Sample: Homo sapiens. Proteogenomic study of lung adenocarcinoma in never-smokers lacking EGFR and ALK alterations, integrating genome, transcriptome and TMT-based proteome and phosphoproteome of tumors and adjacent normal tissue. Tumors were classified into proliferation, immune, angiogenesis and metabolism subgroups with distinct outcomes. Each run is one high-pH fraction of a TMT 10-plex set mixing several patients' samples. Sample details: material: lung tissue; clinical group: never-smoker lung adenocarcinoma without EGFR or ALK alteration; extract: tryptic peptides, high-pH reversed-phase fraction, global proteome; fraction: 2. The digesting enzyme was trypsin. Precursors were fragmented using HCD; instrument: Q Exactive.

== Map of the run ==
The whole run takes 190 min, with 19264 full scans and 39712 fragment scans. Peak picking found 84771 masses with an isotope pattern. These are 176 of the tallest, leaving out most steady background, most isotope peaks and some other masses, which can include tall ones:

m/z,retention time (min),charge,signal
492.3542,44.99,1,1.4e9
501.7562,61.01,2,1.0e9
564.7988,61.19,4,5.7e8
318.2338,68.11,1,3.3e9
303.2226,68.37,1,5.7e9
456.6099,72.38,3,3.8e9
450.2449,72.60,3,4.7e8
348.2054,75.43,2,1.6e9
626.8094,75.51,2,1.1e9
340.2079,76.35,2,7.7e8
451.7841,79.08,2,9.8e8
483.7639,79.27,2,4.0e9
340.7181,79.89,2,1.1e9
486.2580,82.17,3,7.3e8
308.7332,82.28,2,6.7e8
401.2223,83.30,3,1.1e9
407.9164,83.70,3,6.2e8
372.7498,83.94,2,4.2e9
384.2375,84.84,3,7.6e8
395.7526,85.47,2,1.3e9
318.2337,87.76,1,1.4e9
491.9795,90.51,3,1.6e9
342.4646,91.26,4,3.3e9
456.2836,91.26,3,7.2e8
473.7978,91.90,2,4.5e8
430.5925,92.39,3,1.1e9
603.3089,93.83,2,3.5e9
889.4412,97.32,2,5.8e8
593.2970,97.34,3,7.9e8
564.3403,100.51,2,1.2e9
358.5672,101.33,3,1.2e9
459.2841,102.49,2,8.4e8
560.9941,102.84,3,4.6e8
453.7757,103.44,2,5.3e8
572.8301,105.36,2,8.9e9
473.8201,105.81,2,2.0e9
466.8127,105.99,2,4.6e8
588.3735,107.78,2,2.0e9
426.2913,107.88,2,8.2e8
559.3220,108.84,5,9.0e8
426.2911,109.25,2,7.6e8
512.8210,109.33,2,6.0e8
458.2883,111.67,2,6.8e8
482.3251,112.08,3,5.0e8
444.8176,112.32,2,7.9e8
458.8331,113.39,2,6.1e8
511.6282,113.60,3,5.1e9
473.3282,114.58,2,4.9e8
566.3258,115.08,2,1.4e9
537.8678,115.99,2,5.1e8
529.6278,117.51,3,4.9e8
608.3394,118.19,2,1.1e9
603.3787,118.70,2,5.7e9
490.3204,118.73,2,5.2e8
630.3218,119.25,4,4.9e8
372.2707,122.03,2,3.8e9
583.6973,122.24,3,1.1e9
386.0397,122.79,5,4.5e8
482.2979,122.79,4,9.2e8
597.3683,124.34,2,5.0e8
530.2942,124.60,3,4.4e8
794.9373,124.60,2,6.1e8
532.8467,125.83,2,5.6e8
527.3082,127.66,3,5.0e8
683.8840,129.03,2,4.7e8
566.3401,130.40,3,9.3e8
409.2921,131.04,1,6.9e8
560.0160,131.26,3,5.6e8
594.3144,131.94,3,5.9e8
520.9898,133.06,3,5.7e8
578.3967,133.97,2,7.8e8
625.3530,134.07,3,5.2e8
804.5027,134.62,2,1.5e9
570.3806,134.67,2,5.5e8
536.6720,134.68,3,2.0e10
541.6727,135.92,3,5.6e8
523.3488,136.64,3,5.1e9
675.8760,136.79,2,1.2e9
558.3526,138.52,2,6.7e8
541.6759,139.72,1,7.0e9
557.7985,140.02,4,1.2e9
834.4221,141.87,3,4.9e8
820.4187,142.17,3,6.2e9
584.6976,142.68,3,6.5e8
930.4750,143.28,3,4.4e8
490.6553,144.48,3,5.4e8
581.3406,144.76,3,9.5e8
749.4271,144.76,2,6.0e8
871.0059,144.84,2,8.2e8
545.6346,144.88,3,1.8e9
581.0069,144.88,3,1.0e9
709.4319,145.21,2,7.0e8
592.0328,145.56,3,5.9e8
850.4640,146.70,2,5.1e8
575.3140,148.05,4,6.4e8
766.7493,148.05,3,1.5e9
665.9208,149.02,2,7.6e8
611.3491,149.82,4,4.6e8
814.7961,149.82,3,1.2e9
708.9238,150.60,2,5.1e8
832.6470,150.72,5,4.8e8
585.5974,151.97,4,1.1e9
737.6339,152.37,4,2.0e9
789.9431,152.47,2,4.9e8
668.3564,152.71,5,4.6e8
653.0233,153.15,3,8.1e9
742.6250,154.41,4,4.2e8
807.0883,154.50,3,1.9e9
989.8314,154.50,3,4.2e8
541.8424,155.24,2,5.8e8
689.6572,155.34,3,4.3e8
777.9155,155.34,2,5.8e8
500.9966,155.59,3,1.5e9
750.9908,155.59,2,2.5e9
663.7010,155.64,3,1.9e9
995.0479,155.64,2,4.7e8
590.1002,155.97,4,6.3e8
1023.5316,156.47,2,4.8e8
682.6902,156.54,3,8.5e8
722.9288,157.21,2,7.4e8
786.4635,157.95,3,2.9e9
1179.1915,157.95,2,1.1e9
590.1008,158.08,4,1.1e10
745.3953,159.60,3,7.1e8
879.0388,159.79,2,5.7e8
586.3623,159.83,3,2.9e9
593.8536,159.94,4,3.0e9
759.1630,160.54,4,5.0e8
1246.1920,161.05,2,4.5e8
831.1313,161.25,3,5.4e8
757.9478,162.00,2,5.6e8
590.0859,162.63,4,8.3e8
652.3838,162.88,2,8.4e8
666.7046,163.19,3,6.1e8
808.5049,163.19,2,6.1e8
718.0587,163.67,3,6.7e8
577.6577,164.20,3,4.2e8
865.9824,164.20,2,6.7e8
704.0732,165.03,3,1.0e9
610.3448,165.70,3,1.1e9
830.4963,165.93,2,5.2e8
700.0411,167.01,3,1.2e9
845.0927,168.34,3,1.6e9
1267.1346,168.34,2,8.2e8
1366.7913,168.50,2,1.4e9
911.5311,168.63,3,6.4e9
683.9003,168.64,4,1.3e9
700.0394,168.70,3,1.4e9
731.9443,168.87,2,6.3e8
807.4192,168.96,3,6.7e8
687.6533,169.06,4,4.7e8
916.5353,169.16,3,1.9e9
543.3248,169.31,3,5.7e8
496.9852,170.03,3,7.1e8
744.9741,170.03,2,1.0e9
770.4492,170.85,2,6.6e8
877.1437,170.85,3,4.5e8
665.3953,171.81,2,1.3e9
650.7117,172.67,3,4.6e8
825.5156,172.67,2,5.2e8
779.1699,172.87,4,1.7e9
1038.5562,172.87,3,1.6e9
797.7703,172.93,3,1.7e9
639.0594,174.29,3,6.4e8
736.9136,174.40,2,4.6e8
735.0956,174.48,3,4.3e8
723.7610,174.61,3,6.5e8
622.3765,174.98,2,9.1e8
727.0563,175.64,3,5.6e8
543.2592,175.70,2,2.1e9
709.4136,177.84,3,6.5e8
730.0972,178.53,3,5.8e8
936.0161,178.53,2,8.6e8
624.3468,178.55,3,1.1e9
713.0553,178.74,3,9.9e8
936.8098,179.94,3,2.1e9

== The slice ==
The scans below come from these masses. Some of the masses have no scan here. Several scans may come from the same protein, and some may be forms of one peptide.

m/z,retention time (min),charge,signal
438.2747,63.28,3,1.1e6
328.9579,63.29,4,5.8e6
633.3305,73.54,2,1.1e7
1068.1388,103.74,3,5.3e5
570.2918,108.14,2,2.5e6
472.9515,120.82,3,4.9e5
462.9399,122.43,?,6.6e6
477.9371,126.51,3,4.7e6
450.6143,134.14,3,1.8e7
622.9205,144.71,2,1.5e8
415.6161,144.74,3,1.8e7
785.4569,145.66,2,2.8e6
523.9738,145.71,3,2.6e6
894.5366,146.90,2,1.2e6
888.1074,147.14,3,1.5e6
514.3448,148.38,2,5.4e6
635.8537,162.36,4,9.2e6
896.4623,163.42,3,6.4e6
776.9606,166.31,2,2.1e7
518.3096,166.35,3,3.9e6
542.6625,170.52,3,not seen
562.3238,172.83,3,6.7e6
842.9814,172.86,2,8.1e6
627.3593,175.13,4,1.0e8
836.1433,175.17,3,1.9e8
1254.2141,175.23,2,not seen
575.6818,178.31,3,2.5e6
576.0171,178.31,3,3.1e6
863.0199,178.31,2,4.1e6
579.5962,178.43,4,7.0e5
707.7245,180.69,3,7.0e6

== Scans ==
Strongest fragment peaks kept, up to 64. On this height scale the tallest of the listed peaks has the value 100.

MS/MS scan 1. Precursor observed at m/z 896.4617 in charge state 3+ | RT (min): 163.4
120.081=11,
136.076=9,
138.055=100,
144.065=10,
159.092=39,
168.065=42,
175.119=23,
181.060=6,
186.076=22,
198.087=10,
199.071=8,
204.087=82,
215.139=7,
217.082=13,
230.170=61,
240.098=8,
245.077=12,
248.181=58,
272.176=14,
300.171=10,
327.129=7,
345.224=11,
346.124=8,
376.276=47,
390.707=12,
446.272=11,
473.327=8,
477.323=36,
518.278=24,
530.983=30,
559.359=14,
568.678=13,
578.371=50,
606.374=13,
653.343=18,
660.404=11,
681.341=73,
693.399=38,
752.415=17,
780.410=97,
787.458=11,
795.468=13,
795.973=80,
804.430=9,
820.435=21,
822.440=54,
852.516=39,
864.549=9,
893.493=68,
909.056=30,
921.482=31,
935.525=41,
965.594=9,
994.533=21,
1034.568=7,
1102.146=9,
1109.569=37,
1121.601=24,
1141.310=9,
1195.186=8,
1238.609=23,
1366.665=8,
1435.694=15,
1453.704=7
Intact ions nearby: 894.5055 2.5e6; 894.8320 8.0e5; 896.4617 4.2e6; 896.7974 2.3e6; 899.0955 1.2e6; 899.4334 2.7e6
What it could be:
1) [TMT6plex]-SSNYVLTDEQSLWIEDTTK[TMT6plex], high
Source protein: THO complex subunit 1 (THOC1, Q96FV9)
Peaks accounted for:
ion	m/z
immonium Y	136.076
immonium W	159.092
int TD-H2O	199.071
int LT	215.139
int TD	217.082
whole tag	230.170
int DE	245.077
int LW-CO	272.176
int LW	300.171
int TDE	346.124
y1	376.276
y2	477.323
b3	518.278
y3	578.371
a4	653.343
b4	681.341
y4	693.399
a5	752.415
b5	780.410
y5-H2O	804.430
y5	822.440
b6	893.493
y6	935.525
b7	994.533
b8	1109.569
y7	1121.601
b9	1238.609
b10	1366.665
b11-H2O	1435.694
b11	1453.704

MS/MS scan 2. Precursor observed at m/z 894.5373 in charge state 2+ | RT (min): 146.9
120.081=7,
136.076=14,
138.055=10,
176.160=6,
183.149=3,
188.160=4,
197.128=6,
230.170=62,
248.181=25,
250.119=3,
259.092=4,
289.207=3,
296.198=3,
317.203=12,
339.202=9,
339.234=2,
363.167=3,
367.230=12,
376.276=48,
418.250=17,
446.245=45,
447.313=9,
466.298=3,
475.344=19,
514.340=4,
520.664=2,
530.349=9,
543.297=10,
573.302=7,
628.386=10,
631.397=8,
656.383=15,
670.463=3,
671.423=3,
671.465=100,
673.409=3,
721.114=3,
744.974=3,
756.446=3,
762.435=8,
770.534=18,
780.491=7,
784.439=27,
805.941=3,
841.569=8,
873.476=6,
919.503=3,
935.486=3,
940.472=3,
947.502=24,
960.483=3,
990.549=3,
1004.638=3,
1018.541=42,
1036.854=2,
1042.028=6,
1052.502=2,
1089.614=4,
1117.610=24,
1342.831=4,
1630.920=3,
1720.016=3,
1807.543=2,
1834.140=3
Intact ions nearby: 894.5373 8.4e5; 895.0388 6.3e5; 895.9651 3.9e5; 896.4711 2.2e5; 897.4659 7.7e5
What it could be:
1) [TMT6plex]-SEPIQYAVPVVK[TMT6plex], high
Source protein: Unconventional myosin-Ic (MYO1C, O00159)
Peaks accounted for:
ion	m/z
immonium Y	136.076
int VP	197.128
whole tag	230.170
a1	289.207
int VPV	296.198
b1	317.203
int PIQ	339.202
int QYA	363.167
y1	376.276
a2	418.250
b2	446.245
y2	475.344
b3	543.297
int PIQYA	573.302
a4	628.386
b4	656.383
y4	671.465
a5	756.446
y5	770.534
b5	784.439
y6	841.569
a6	919.503
b6	947.502
a7	990.549
y7	1004.638
b7	1018.541
a8	1089.614
b8	1117.610
y10	1342.831

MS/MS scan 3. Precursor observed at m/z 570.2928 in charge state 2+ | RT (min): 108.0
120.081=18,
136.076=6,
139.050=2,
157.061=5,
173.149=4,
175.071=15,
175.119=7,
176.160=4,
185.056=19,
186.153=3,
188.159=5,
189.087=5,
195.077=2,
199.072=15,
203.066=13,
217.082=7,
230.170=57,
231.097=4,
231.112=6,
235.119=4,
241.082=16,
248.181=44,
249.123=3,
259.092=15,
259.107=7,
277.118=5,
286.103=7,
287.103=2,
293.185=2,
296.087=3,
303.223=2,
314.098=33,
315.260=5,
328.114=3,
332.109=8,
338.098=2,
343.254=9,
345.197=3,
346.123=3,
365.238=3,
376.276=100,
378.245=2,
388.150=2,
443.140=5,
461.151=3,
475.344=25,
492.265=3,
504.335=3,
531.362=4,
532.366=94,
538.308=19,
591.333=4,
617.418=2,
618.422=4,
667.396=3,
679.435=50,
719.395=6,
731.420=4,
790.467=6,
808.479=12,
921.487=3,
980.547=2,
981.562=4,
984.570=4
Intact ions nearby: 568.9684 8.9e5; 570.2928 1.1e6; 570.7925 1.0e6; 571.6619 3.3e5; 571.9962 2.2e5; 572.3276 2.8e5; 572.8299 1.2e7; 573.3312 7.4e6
What it could be:
1) DSEEFGVK[TMT6plex], high
Source protein: Tight junction protein ZO-3 (TJP3, O95049)
Peaks accounted for:
ion	m/z
immonium F	120.081
a2	175.071
b2-H2O	185.056
int SE-CO	189.087
int SE-H2O	199.072
b2	203.066
int SE	217.082
whole tag	230.170
int EE-CO	231.097
int EE-H2O	241.082
int EF-CO	249.123
int EE	259.092
int EF-H2O	259.107
int EF	277.118
b3-H2O	314.098
int SEE-H2O	328.114
b3	332.109
int SEE	346.123
y1	376.276
b4-H2O	443.140
b4	461.151
y2	475.344
y3	532.366
y4	679.435
y5-H2O	790.467
y5	808.479

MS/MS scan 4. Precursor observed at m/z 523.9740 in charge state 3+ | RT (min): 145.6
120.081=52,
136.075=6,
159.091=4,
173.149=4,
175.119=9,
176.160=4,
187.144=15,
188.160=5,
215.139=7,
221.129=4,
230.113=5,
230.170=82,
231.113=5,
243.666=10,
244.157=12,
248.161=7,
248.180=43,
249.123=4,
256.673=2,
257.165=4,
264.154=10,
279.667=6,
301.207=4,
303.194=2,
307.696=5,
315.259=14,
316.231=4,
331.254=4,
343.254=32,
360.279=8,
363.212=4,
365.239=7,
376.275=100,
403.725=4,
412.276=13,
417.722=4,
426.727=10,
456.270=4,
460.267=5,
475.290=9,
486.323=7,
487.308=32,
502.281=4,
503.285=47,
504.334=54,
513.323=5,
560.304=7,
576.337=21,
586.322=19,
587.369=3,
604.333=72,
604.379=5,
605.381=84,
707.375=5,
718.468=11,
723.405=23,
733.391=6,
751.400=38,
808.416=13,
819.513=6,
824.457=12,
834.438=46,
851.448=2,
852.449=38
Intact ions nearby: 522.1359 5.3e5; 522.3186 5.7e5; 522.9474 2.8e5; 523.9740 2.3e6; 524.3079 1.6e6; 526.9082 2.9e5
What it could be:
1) [TMT6plex]-LC[Carbamidomethyl]TFTITQK[TMT6plex], high
Source protein: E3 ubiquitin-protein ligase UBR4 (UBR4, Q5T4S7)
Peaks accounted for:
ion	m/z
immonium F	120.081
int TI-CO	187.144
int TI	215.139
int TF-CO	221.129
int TQ	230.113
whole tag	230.170
int TF-H2O	231.113
y2-NH3++	244.157
int TF	249.123
y3++	303.194
a1	315.259
b1	343.254
y1	376.275
a2	475.290
y2-H2O	486.323
y2-NH3	487.308
b2	503.285
y2	504.334
a3	576.337
b3-H2O	586.322
y3-H2O	587.369
b3	604.333
y3	605.381
y4	718.468
a4	723.405
b4-H2O	733.391
b4	751.400
y5	819.513
a5	824.457
b5-H2O	834.438
b5	852.449

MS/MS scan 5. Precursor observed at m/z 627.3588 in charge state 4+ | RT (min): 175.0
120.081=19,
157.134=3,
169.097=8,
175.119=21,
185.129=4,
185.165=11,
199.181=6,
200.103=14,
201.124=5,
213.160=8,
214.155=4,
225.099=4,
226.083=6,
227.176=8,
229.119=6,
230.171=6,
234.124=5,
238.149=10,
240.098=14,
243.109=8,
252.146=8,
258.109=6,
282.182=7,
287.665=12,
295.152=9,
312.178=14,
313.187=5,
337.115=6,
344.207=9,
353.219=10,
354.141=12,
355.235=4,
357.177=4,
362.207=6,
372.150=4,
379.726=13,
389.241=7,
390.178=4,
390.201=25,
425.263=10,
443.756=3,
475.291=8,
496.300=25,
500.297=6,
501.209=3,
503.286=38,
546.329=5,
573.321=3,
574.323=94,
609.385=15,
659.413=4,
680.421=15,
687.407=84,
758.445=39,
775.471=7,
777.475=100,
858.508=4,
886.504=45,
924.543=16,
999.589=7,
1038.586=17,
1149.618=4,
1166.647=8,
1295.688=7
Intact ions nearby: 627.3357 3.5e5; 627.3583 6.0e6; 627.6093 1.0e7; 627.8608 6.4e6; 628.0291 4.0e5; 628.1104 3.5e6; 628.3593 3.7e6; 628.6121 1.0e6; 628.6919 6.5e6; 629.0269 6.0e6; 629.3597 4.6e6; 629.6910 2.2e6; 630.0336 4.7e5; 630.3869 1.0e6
What it could be:
1) [TMT6plex]-C[Carbamidomethyl]IALAQLLVEQNFPAIAIHR, high
Source protein: Spliceosome RNA helicase DDX39B (DDX39B, Q13838)
Peaks accounted for:
ion	m/z
immonium F	120.081
int IA-CO	157.134
int PA	169.097
y1	175.119
int IA	185.129
int LV-CO	185.165
int LL-CO	199.181
int AQ	200.103
int VE-CO	201.124
int LV	213.160
int LL	227.176
int VE	229.119
whole tag	230.171
int EQ-H2O	240.098
int QN	243.109
int EQ	258.109
int PAI	282.182
y2-NH3	295.152
y2	312.178
int LAQ	313.187
int PAIA	353.219
int EQN-H2O	354.141
int QLL	355.235
int VEQ	357.177
a1	362.207
int EQN	372.150
y7++	389.241
int QNF	390.178
b1	390.201
y3	425.263
a2	475.291
y4	496.300
b2	503.286
a3	546.329
b3	574.323
y5	609.385
a4	659.413
y6	680.421
b4	687.407
b5	758.445
y7	777.475
a6	858.508
b6	886.504
y8	924.543
b7	999.589
y9	1038.586
y10-NH3	1149.618
y10	1166.647
y11	1295.688

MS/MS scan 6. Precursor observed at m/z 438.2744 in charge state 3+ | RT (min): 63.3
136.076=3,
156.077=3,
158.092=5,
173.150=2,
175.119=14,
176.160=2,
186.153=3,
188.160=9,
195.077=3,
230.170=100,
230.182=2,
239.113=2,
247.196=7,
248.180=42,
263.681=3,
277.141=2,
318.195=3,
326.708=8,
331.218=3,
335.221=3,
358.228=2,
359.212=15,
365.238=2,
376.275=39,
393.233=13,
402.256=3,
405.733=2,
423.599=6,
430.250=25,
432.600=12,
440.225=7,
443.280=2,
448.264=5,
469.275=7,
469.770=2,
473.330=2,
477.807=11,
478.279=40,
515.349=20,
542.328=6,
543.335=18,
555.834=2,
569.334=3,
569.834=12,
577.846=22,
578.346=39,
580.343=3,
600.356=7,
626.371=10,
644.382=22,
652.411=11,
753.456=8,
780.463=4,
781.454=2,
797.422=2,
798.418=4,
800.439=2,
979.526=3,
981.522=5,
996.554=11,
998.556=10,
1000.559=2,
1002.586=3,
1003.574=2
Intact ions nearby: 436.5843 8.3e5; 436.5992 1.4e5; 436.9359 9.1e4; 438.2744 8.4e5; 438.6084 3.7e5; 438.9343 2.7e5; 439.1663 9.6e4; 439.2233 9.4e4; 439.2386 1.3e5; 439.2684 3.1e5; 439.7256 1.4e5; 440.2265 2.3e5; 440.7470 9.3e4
What it could be:
1) [TMT6plex]-EALTHRK[TMT6plex], high
Source protein: Unconventional myosin-Ic (MYO1C, O00159) (or a close relative)
Peaks accounted for:
ion	m/z
whole tag	230.170
y3-NH3++	326.708
a1	331.218
y3++	335.221
b1	359.212
y1	376.275
a2	402.256
b2	430.250
parent-NH3+++	432.600
b6++	469.275
y6++	477.807
b3	543.335
b4-H2O	626.371
b4	644.382
y3-NH3	652.411
y4-NH3	753.456

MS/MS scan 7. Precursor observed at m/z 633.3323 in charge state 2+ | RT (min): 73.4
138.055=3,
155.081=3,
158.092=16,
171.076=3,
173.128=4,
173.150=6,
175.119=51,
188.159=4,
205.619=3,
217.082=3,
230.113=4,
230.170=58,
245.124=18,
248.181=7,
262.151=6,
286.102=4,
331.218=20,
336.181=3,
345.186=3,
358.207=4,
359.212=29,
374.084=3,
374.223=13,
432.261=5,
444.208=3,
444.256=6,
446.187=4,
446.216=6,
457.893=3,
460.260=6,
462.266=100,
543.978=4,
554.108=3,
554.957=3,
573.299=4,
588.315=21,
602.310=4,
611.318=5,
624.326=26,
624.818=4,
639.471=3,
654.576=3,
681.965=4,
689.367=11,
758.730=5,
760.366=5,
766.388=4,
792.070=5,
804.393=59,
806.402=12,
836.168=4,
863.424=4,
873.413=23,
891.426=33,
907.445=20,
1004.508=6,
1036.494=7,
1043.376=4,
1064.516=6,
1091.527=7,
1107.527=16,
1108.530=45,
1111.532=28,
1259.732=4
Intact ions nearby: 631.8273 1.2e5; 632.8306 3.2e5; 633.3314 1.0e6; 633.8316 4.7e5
What it could be:
1) [TMT6plex]-ETQTDSISR, high
Source protein: Protein phosphatase 1 regulatory subunit 12A (PPP1R12A, O14974)
Peaks accounted for:
ion	m/z
y1-NH3	158.092
y1	175.119
int TD	217.082
int TQ	230.113
whole tag	230.170
y2-NH3	245.124
y2	262.151
a1	331.218
y3-NH3	358.207
b1	359.212
a2	432.261
y4-H2O	444.256
int TQTD	446.187
b2	460.260
y4	462.266
b3	588.315
parent-H2O++	624.326
parent-NH3++	624.818
b4	689.367
b5	804.393
y7	806.402
a6	863.424
b6-H2O	873.413
b6	891.426
y8	907.445
b7	1004.508

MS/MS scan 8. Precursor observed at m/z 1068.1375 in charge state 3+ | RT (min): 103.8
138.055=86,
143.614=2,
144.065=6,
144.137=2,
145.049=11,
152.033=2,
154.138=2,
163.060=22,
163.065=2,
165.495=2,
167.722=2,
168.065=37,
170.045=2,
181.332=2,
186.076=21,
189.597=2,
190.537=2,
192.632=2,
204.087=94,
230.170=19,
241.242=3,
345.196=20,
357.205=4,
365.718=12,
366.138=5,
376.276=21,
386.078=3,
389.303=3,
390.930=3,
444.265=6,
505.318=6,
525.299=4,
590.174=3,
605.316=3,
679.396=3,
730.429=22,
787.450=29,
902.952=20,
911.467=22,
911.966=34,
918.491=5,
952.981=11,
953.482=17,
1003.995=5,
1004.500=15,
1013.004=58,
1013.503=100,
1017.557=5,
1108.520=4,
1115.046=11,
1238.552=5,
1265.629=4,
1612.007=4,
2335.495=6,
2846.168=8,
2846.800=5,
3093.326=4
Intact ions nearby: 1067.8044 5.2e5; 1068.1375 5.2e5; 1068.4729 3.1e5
What it could be:
1) [TMT6plex]-DVN[Glycan:HexNAc2Hex6]C[Carbamidomethyl]SVMGPQEK[TMT6plex] with an M+2 precursor, fairly high
Source protein: Dipeptidyl peptidase 1 (CTSC, P53634)
Peaks accounted for:
ion	m/z
oxonium HexNAc fragment	138.055
oxonium HexNAc fragment	144.065
oxonium HexNAc-2H2O	168.065
oxonium HexNAc-H2O	186.076
oxonium HexNAc	204.087
whole tag	230.170
b1	345.196
y4-NH3++	357.205
y4++	365.718
oxonium HexHexNAc	366.138
y1	376.276
b2	444.265
y2	505.318
y4	730.429
y5	787.450
Y0++	911.467
Y0++ isotope	911.966
y6	918.491
Y1++	1013.004
Y1++ isotope	1013.503
y7	1017.557

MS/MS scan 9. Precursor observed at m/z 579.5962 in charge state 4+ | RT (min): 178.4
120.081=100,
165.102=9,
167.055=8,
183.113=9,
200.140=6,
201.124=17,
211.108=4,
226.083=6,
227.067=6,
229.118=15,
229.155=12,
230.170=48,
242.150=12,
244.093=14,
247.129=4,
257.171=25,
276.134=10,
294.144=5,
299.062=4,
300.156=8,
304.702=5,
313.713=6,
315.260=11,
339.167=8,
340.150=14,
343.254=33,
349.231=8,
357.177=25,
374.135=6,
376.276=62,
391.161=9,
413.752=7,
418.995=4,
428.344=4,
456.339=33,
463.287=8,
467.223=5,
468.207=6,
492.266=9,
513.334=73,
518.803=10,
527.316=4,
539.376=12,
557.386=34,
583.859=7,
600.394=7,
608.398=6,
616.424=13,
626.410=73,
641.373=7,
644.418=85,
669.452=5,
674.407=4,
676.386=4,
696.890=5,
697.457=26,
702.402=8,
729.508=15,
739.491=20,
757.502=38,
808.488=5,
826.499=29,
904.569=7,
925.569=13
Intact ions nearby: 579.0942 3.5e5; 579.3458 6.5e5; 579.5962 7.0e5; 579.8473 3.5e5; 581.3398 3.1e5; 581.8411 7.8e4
What it could be:
1) [TMT6plex]-LLTSLFQDLQVEALHK[TMT6plex] with an M+2 precursor, high
Source protein: E3 ubiquitin-protein ligase UBR4 (UBR4, Q5T4S7)
Peaks accounted for:
ion	m/z
immonium F	120.081
int SL-H2O	183.113
int SL	201.124
int DL	229.118
whole tag	230.170
int LQ	242.150
int QD	244.093
y2++	257.171
int FQ	276.134
int VEA	300.156
y3++	313.713
a1	315.260
b1	343.254
y4++	349.231
int QDL	357.177
y1	376.276
int FQD	391.161
y5++	413.752
a2	428.344
b2	456.339
y6++	463.287
y2	513.334
y7-NH3++	518.803
y7++	527.316
b3-H2O	539.376
b3	557.386
y8++	583.859
a4	616.424
y9++	641.373
b4	644.418
y10-NH3++	696.890
y4	697.457
a5	729.508
b5-H2O	739.491
b5	757.502
y5-H2O	808.488
y5	826.499
b6	904.569
y6	925.569

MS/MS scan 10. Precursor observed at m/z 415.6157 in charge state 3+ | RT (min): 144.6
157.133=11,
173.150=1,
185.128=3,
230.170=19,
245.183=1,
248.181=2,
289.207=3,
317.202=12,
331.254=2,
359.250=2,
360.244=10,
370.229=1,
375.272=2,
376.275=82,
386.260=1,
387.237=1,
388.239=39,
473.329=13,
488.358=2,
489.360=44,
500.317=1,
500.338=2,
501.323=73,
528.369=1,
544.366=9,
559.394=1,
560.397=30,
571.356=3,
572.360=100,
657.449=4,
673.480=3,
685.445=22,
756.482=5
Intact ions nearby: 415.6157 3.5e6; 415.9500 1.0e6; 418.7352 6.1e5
What it could be:
1) [TMT6plex]-SALALAIK[TMT6plex], high
Source protein: Proteasome subunit alpha type-4 (PSMA4, P25789)
Peaks accounted for:
ion	m/z
int AL-CO	157.133
int AL	185.128
whole tag	230.170
y2++	245.183
a1	289.207
b1	317.202
y1-NH3	359.250
a2	360.244
b2-H2O	370.229
y1	376.275
b2	388.239
a3	473.329
y2	489.360
b3	501.323
a4	544.366
y3	560.397
b4	572.360
a5	657.449
y4	673.480
b5	685.445
b6	756.482

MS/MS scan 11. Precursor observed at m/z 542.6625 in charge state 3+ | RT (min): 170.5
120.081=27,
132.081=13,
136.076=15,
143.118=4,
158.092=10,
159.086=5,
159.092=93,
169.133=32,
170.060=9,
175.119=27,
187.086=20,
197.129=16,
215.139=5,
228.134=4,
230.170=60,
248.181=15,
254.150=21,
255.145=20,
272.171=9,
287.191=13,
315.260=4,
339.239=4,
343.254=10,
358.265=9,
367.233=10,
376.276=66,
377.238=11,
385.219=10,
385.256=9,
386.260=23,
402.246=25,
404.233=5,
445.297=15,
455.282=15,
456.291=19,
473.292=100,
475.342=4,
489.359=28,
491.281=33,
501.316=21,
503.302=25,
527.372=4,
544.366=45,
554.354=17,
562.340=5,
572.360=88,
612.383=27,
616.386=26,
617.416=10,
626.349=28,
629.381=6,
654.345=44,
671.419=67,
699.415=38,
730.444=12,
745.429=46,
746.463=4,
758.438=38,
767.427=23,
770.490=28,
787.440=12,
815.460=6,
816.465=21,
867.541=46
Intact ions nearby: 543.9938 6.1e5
What it could be:
1) [TMT6plex]-FNYLLEQLK[TMT6plex], low
2) [TMT6plex]-FNYIIEQIK[TMT6plex], low
The I/L forms fit the peaks equally well.
Source protein: Dynein axonemal heavy chain 5 (DNAH5, Q8TE73) (or a close relative)
Peaks accounted for (top candidate):
ion	m/z
immonium F	120.081
immonium Y	136.076
whole tag	230.170
y1-H2O	358.265
y1	376.276
b1	377.238
y2	489.359
b2	491.281
y3	617.416
a3	626.349
b3	654.345
y4	746.463
b4	767.427
Likely also present: [TMT6plex]-SSVLEALSGVALPR (3+, m/z 543.33): y1 175.119, y2 272.171, y3 385.256, b2 404.233, y4 456.291, b3 503.302, y6 612.383, b4 616.386, y7 699.415, b5 745.429, b6 816.465

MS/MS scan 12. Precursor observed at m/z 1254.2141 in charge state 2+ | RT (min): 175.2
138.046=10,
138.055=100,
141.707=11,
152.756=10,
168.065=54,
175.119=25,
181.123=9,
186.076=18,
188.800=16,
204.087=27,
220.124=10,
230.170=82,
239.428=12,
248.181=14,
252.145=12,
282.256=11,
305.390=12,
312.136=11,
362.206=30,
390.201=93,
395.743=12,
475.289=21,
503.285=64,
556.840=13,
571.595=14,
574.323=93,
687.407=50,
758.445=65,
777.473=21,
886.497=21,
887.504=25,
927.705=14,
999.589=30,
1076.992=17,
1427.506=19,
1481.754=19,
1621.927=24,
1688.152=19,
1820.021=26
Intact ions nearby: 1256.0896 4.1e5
What it could be:
1) [TMT6plex]-C[Carbamidomethyl]IALAQLLVEQNFPAIAIHR with an M+1 precursor, fairly high
Source protein: Spliceosome RNA helicase DDX39B (DDX39B, Q13838)
Peaks accounted for:
ion	m/z
y1	175.119
whole tag	230.170
a1	362.206
b1	390.201
a2	475.289
b2	503.285
b3	574.323
b4	687.407
b5	758.445
y7	777.473
b6	886.497
b6 isotope	887.504
b7	999.589
y16	1820.021

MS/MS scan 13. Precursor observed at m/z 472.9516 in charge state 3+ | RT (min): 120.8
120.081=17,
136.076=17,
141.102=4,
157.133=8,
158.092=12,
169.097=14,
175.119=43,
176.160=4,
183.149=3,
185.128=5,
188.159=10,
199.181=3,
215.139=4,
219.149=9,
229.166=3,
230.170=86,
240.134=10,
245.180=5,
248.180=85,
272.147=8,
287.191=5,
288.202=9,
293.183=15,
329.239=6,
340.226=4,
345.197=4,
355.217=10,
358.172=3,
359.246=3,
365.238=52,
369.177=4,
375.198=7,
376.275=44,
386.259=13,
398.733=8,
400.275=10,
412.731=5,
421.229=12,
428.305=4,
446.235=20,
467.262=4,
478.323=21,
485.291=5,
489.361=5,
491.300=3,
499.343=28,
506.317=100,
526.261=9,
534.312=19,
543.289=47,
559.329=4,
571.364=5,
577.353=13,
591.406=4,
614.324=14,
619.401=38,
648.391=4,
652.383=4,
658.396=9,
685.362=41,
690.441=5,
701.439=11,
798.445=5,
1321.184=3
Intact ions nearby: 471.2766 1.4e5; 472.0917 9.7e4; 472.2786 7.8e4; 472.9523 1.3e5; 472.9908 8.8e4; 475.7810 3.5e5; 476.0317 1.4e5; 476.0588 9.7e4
What it could be:
1) [TMT6plex]-LYLLAAPAAER, high
Source protein: Docking protein 2 (DOK2, O60496)
Peaks accounted for:
ion	m/z
immonium Y	136.076
y1-NH3	158.092
y1	175.119
whole tag	230.170
int AAP	240.134
y5++	272.147
y3-NH3	358.172
int PAAE	369.177
y3	375.198
y4	446.235
a2	478.323
b2	506.317
y5-NH3	526.261
y5	543.289
a3	591.406
y6	614.324
b3	619.401
y7	685.362
y8	798.445

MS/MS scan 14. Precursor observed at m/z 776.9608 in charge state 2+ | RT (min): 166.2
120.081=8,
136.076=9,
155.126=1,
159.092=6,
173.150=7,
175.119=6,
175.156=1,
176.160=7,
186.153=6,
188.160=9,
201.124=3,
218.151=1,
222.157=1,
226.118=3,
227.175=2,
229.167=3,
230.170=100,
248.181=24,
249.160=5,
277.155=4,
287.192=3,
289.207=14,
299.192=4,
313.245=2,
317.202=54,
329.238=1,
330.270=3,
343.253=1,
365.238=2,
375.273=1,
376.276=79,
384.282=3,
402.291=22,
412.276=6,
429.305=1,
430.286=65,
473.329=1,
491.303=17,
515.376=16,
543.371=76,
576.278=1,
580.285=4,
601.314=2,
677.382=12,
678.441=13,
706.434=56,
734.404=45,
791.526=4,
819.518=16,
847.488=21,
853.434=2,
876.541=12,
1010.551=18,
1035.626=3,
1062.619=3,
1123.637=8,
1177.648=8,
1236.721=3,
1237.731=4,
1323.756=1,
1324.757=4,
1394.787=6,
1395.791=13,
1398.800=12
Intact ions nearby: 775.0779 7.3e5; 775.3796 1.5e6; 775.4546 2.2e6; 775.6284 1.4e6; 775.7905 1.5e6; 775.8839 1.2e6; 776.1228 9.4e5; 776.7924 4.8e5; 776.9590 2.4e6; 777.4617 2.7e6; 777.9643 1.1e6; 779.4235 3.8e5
What it could be:
1) [TMT6plex]-SLLYIGWDK[TMT6plex], high
Source protein: Proteasome subunit alpha type-4 (PSMA4, P25789)
Peaks accounted for:
ion	m/z
immonium Y	136.076
immonium W	159.092
int LL	227.175
whole tag	230.170
int LY-CO	249.160
int LY	277.155
a1	289.207
b1	317.202
y1	376.276
a2	402.291
b2-H2O	412.276
b2	430.286
y2	491.303
a3	515.376
b3	543.371
y3	677.382
a4	678.441
b4	706.434
y4	734.404
a5	791.526
b5	819.518
y5	847.488
b6	876.541
y6	1010.551
b7	1062.619
y7	1123.637
b8	1177.648
y8	1236.721
y8 isotope	1237.731

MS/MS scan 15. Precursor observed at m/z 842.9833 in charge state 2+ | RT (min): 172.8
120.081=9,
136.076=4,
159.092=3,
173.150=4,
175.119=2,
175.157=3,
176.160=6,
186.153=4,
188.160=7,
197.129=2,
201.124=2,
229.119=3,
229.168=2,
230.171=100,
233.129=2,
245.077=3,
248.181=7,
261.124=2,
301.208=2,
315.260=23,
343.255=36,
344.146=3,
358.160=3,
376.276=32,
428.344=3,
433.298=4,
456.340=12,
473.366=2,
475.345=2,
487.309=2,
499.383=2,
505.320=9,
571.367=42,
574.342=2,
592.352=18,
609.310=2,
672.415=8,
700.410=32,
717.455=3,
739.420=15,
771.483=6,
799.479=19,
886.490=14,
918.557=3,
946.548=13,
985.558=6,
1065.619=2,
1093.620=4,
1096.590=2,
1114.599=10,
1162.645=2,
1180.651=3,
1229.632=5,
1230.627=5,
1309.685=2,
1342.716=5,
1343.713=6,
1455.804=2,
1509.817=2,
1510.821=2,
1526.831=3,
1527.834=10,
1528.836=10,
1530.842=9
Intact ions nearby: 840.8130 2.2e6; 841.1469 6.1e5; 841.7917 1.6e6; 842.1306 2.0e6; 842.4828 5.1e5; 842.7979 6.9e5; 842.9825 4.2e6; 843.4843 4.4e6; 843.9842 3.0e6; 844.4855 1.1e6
What it could be:
1) [TMT6plex]-LLDEVFFSEK[TMT6plex], high
Source protein: Proteasome subunit alpha type-4 (PSMA4, P25789)
Peaks accounted for:
ion	m/z
immonium F	120.081
int LD-CO	201.124
int LD	229.119
whole tag	230.171
int DE	245.077
a1	315.260
b1	343.255
int DEV	344.146
int LDE	358.160
y1	376.276
a2	428.344
b2	456.340
y2-H2O	487.309
y2	505.320
b3	571.367
y3-H2O	574.342
y3	592.352
a4	672.415
b4	700.410
y4	739.420
a5	771.483
b5	799.479
y5	886.490
a6	918.557
b6	946.548
y6	985.558
a7	1065.619
b7	1093.620
y7-H2O	1096.590
y7	1114.599
b8-H2O	1162.645
b8	1180.651
y8	1229.632
y8 isotope	1230.627
b9	1309.685
y9	1342.716
y9 isotope	1343.713

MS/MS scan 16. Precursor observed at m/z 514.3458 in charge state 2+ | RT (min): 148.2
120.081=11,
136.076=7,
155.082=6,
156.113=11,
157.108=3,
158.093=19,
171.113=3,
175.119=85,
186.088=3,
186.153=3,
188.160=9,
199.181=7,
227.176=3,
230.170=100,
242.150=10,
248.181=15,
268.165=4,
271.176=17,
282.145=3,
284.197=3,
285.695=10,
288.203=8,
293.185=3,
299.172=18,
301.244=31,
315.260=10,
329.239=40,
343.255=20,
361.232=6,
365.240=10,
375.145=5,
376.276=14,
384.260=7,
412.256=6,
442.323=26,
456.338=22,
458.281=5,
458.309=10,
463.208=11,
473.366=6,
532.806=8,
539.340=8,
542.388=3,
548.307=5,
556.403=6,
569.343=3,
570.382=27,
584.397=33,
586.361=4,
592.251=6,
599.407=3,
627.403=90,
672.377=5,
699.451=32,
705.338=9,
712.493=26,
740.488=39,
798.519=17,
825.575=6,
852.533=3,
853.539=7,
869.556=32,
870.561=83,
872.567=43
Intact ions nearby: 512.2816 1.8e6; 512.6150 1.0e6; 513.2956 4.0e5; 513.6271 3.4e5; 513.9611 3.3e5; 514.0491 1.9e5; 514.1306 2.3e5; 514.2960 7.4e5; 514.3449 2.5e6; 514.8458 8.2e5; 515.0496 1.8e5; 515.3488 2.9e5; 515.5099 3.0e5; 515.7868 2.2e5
What it could be:
1) [TMT6plex]-VLQGLLR, fairly high
Source protein: E3 ubiquitin-protein ligase UBR4 (UBR4, Q5T4S7) (or a close relative)
Peaks accounted for:
ion	m/z
y1-H2O	157.108
y1-NH3	158.093
int GL	171.113
y1	175.119
int QG	186.088
int LL-CO	199.181
int LL	227.176
whole tag	230.170
int LQ	242.150
y2-NH3	271.176
int GLL	284.197
y2	288.203
int LQG	299.172
a1	301.244
b1	329.239
y3-NH3	384.260
int LQGL	412.256
b2	442.323
y4	458.309
a3	542.388
y5-NH3	569.343
b3	570.382
a4	599.407
b4	627.403
y6	699.451
a5	712.493
b5	740.488

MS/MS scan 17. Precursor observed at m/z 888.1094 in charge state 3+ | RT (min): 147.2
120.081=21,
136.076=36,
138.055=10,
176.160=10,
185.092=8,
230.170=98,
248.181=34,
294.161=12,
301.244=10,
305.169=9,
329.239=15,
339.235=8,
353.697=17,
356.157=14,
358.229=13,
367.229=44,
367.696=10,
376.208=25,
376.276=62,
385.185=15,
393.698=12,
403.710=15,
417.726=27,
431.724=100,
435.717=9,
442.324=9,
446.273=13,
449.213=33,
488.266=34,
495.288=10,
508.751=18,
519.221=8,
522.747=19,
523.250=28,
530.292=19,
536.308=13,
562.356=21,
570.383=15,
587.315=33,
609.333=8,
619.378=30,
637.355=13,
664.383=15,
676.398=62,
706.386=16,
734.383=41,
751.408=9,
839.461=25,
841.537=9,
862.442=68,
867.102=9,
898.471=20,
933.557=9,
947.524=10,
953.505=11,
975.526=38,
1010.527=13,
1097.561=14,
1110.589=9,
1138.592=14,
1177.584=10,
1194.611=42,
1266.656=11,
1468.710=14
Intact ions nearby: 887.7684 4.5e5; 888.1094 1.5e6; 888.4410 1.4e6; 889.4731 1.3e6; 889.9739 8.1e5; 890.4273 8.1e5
What it could be:
1) [TMT6plex]-HYGFQLYQSDPSGNYGGWK[TMT6plex], high
Source protein: Proteasome subunit alpha type-4 (PSMA4, P25789)
Peaks accounted for:
ion	m/z
immonium F	120.081
immonium Y	136.076
int PS	185.092
whole tag	230.170
b3++	294.161
a1	339.235
int PSGN	356.157
b1	367.229
b4++	367.696
y1	376.276
b5++	431.724
b6++	488.266
int PSGNY	519.221
b2	530.292
y2	562.356
b3	587.315
y3	619.378
y4	676.398
a4	706.386
b4	734.383
y5	839.461
b5	862.442
y6	953.505
b6	975.526
y7	1010.527
y8	1097.561
a7	1110.589
b7	1138.592
y9-NH3	1177.584
y9	1194.611
b8	1266.656
b10	1468.710

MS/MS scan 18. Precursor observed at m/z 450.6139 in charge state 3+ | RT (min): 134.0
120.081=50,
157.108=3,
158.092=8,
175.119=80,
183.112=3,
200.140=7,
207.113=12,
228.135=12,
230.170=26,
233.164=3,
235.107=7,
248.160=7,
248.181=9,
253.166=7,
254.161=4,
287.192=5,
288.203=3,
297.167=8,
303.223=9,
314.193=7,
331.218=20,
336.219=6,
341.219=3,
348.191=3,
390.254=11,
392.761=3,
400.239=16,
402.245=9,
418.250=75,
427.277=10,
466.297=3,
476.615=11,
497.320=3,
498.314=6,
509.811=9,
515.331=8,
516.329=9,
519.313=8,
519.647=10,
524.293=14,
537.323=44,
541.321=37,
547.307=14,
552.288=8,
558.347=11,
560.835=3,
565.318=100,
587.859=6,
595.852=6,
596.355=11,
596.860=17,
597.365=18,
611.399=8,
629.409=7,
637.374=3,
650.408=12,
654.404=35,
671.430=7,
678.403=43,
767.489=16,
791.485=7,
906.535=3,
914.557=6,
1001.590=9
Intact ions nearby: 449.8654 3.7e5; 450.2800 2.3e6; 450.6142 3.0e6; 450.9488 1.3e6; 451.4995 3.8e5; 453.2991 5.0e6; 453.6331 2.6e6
What it could be:
1) [TMT6plex]-TSFLLNLRR with an M+1 precursor, high
Source protein: Unconventional myosin-Ic (MYO1C, O00159)
Peaks accounted for:
ion	m/z
immonium F	120.081
y1-H2O	157.108
y1-NH3	158.092
y1	175.119
int LN-CO	200.140
int SF-CO	207.113
int LN	228.135
whole tag	230.170
int SF	235.107
a1	303.223
y2-NH3	314.193
b1	331.218
y5++	336.219
int LLN	341.219
int SFL	348.191
a2	390.254
y6++	392.761
b2-H2O	400.239
b2	418.250
y3-NH3	427.277
y7++	466.297
int LNLR	497.320
y8++	509.811
a3	537.323
y4-NH3	541.321
b3-H2O	547.307
y4	558.347
b3	565.318
b8++	587.859
a4	650.408
y5-NH3	654.404
y5	671.430
b4	678.403
y6-NH3	767.489
b5	791.485
y7-NH3	914.557
b7-NH3	1001.590

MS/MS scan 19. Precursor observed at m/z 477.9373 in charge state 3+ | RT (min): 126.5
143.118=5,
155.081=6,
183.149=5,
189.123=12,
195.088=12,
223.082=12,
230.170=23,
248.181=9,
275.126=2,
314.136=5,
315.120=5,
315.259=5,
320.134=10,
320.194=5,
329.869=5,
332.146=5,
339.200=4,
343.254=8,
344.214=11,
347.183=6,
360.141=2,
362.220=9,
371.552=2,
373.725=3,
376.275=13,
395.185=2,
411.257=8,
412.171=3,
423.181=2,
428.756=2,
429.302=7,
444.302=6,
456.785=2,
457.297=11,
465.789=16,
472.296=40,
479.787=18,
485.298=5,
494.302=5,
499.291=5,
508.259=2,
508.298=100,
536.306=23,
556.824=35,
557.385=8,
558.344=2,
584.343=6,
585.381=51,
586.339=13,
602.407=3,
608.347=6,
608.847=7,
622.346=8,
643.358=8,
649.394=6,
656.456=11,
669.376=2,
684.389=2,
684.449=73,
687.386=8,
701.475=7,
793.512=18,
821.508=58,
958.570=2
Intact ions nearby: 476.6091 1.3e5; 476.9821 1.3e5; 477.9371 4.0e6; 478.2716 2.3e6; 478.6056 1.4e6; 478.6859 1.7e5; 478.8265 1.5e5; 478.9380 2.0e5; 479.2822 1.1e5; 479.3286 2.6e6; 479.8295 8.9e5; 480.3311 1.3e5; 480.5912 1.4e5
What it could be:
1) [TMT6plex]-LELVHHGPMAV, high
Source protein: Dipeptidyl peptidase 1 (CTSC, P53634)
Peaks accounted for:
ion	m/z
int GP	155.081
y2	189.123
int HG	195.088
whole tag	230.170
int HH	275.126
a1	315.259
int HHG	332.146
b1	343.254
b5++	411.257
int HGPM	423.181
a2	444.302
b2	472.296
b6++	479.787
b7-H2O++	499.291
b7++	508.298
b8++	556.824
a3	557.385
b3	585.381
b9++	622.346
a4	656.456
b4	684.449
a5	793.512
b5	821.508
b6	958.570

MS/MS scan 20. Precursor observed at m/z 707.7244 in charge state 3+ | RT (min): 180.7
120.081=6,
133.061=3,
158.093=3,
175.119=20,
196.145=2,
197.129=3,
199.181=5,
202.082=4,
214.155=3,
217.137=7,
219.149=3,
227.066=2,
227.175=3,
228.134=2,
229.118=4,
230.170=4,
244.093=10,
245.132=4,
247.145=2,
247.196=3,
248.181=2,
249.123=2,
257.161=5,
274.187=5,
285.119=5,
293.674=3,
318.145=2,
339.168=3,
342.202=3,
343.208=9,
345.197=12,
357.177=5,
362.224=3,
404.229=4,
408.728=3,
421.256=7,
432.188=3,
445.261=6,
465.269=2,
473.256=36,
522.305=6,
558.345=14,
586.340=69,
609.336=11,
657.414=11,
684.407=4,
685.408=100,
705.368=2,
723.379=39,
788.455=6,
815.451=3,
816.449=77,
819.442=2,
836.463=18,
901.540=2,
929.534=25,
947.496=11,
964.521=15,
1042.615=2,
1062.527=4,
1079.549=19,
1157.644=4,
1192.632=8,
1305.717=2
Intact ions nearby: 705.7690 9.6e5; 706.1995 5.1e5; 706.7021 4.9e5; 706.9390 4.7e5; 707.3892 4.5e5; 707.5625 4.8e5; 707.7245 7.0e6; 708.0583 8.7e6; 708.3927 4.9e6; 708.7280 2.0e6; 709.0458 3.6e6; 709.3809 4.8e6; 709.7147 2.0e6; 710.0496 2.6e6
What it could be:
1) [TMT6plex]-DQLVMLLDQINSTFVR, high
Source protein: E3 ubiquitin-protein ligase UBR4 (UBR4, Q5T4S7)
Peaks accounted for:
ion	m/z
immonium F	120.081
y1-NH3	158.093
y1	175.119
int LL-CO	199.181
int NS	202.082
int ML-CO	217.137
int FV-CO	219.149
int LL	227.175
int IN	228.134
int LD	229.118
whole tag	230.170
int DQ	244.093
int ML	245.132
int FV	247.145
int TF	249.123
y2-NH3	257.161
y2	274.187
int LLD	342.202
b1	345.197
int LDQ	357.177
y3-NH3	404.229
y3	421.256
a2	445.261
b2	473.256
y4	522.305
a3	558.345
b3	586.340
y5	609.336
a4	657.414
b4	685.408
y6-H2O	705.368
y6	723.379
a5	788.455
b5	816.449
y7-NH3	819.442
y7	836.463
a6	901.540
b6	929.534
y8-NH3	947.496
y8	964.521
b7	1042.615
y9-NH3	1062.527
y9	1079.549
b8	1157.644
y10	1192.632
y11	1305.717

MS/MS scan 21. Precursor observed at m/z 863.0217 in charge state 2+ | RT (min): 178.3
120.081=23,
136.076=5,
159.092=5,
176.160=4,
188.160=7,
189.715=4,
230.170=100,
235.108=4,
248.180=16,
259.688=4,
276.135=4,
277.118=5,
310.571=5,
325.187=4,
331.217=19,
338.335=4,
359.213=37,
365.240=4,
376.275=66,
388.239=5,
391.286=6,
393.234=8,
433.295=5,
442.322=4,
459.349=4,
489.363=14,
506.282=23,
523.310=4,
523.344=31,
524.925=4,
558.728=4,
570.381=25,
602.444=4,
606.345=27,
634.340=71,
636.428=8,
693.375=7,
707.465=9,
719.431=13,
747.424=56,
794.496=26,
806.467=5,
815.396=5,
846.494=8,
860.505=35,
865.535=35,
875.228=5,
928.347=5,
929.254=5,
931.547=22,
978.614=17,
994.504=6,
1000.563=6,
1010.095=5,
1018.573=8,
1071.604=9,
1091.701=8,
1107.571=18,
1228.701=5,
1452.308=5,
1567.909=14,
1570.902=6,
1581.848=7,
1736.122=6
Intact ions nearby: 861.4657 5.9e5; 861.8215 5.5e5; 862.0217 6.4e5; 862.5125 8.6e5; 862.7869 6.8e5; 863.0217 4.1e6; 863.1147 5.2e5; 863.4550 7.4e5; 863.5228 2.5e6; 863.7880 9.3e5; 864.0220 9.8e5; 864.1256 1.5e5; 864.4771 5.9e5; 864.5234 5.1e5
What it could be:
1) [TMT6plex]-EFQLLASALFK[TMT6plex], high
Source protein: Muskelin (MKLN1, Q9UL63)
Peaks accounted for:
ion	m/z
immonium F	120.081
whole tag	230.170
int FQ	276.135
a1	331.217
b1	359.213
y1	376.275
b2	506.282
y2	523.344
a3	606.345
b3	634.340
y3	636.428
y4	707.465
a4	719.431
b4	747.424
y5	794.496
b5	860.505
y6	865.535
b6	931.547
y7	978.614
b7-H2O	1000.563
b7	1018.573
b8-H2O	1071.604
y8	1091.701

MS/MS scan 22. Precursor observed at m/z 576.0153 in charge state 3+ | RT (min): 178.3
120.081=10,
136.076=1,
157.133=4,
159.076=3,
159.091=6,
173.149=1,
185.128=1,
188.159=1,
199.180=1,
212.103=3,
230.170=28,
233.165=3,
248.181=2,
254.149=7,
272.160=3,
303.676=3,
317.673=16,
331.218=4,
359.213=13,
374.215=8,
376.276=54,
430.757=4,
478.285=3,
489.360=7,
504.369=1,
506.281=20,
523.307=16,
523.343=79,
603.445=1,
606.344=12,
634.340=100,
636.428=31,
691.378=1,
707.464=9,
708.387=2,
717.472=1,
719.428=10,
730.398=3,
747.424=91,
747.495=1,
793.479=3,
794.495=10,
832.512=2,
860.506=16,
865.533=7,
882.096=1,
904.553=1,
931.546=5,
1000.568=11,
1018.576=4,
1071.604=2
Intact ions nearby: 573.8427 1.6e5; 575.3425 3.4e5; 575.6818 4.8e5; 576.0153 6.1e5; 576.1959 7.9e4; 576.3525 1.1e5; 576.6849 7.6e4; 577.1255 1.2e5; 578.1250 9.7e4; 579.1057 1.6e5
What it could be:
1) [TMT6plex]-EFQLLASALFK[TMT6plex] with an M+1 precursor, high
Source protein: Muskelin (MKLN1, Q9UL63)
Peaks accounted for:
ion	m/z
immonium F	120.081
int LA-CO	157.133
int AS	159.076
int LA	185.128
whole tag	230.170
int LAS-H2O	254.149
int LAS	272.160
a1	331.218
b1	359.213
y1	376.276
a2	478.285
b2	506.281
y2	523.343
a3	606.344
b3	634.340
y3	636.428
y4	707.464
a4	719.428
b4-NH3	730.398
b4	747.424
y5	794.495
a5	832.512
b5	860.506
y6	865.533
b6	931.546
b7-H2O	1000.568
b7	1018.576
b8-H2O	1071.604

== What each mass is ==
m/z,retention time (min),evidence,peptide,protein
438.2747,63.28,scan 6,[TMT6plex]-EALTHRK[TMT6plex],MYO1C (or a close relative)
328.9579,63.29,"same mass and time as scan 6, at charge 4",[TMT6plex]-EALTHRK[TMT6plex],MYO1C (or a close relative)
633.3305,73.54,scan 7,[TMT6plex]-ETQTDSISR,PPP1R12A
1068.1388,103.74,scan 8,[TMT6plex]-DVN[Glycan:HexNAc2Hex6]C[Carbamidomethyl]SVMGPQEK[TMT6plex] with an M+2 precursor,CTSC
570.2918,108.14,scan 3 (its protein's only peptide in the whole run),DSEEFGVK[TMT6plex],TJP3 (rests on one peptide)
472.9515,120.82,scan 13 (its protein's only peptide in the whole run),[TMT6plex]-LYLLAAPAAER,DOK2 (rests on one peptide)
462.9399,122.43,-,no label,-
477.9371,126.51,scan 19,[TMT6plex]-LELVHHGPMAV,CTSC
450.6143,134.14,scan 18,[TMT6plex]-TSFLLNLRR with an M+1 precursor,MYO1C
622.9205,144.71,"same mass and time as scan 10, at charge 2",[TMT6plex]-SALALAIK[TMT6plex],PSMA4
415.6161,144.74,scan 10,[TMT6plex]-SALALAIK[TMT6plex],PSMA4
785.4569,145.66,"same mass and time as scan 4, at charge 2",[TMT6plex]-LC[Carbamidomethyl]TFTITQK[TMT6plex],UBR4
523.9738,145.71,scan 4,[TMT6plex]-LC[Carbamidomethyl]TFTITQK[TMT6plex],UBR4
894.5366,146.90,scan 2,[TMT6plex]-SEPIQYAVPVVK[TMT6plex],MYO1C
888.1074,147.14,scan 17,[TMT6plex]-HYGFQLYQSDPSGNYGGWK[TMT6plex],PSMA4
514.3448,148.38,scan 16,[TMT6plex]-VLQGLLR,UBR4 (or a close relative)
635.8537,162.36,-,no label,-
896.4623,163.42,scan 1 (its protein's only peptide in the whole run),[TMT6plex]-SSNYVLTDEQSLWIEDTTK[TMT6plex],THOC1 (rests on one peptide)
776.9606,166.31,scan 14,[TMT6plex]-SLLYIGWDK[TMT6plex],PSMA4
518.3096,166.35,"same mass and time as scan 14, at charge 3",[TMT6plex]-SLLYIGWDK[TMT6plex],PSMA4
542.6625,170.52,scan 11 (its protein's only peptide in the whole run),[TMT6plex]-FNYLLEQLK[TMT6plex] (I or L uncertain),DNAH5 (or a close relative) (rests on one peptide)
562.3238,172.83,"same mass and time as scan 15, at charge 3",[TMT6plex]-LLDEVFFSEK[TMT6plex],PSMA4
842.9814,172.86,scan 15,[TMT6plex]-LLDEVFFSEK[TMT6plex],PSMA4
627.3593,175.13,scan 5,[TMT6plex]-C[Carbamidomethyl]IALAQLLVEQNFPAIAIHR,DDX39B
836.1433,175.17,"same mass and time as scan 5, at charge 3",[TMT6plex]-C[Carbamidomethyl]IALAQLLVEQNFPAIAIHR,DDX39B
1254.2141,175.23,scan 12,[TMT6plex]-C[Carbamidomethyl]IALAQLLVEQNFPAIAIHR with an M+1 precursor,DDX39B
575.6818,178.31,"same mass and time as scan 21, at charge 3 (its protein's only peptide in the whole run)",[TMT6plex]-EFQLLASALFK[TMT6plex],MKLN1 (rests on one peptide)
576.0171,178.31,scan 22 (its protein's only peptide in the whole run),[TMT6plex]-EFQLLASALFK[TMT6plex] with an M+1 precursor,MKLN1 (rests on one peptide)
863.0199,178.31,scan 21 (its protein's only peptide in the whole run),[TMT6plex]-EFQLLASALFK[TMT6plex],MKLN1 (rests on one peptide)
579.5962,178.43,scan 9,[TMT6plex]-LLTSLFQDLQVEALHK[TMT6plex] with an M+2 precursor,UBR4
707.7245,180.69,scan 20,[TMT6plex]-DQLVMLLDQINSTFVR,UBR4

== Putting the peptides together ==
- Scans 2, 6 and 18: 3 peptides of Unconventional myosin-Ic (MYO1C, O00159). These scans cover residues 351-357, 814-822 and 916-927 of its 1063 residues. 1 of the peptides could also come from a close relative.
- Scans 4, 9, 16 and 20: 4 peptides of E3 ubiquitin-protein ligase UBR4 (UBR4, Q5T4S7). These scans cover residues 483-498, 1661-1669, 4592-4607 and 4612-4618 of its 5183 residues. 1 of the peptides could also come from a close relative.
- Scans 8 and 19: 2 peptides of Dipeptidyl peptidase 1 (CTSC, P53634). These scans cover residues 51-62 and 362-372 of its 463 residues.
- Scans 10, 14, 15 and 17: 4 peptides of Proteasome subunit alpha type-4 (PSMA4, P25789). These scans cover residues 55-64, 133-160 and 188-195 of its 261 residues.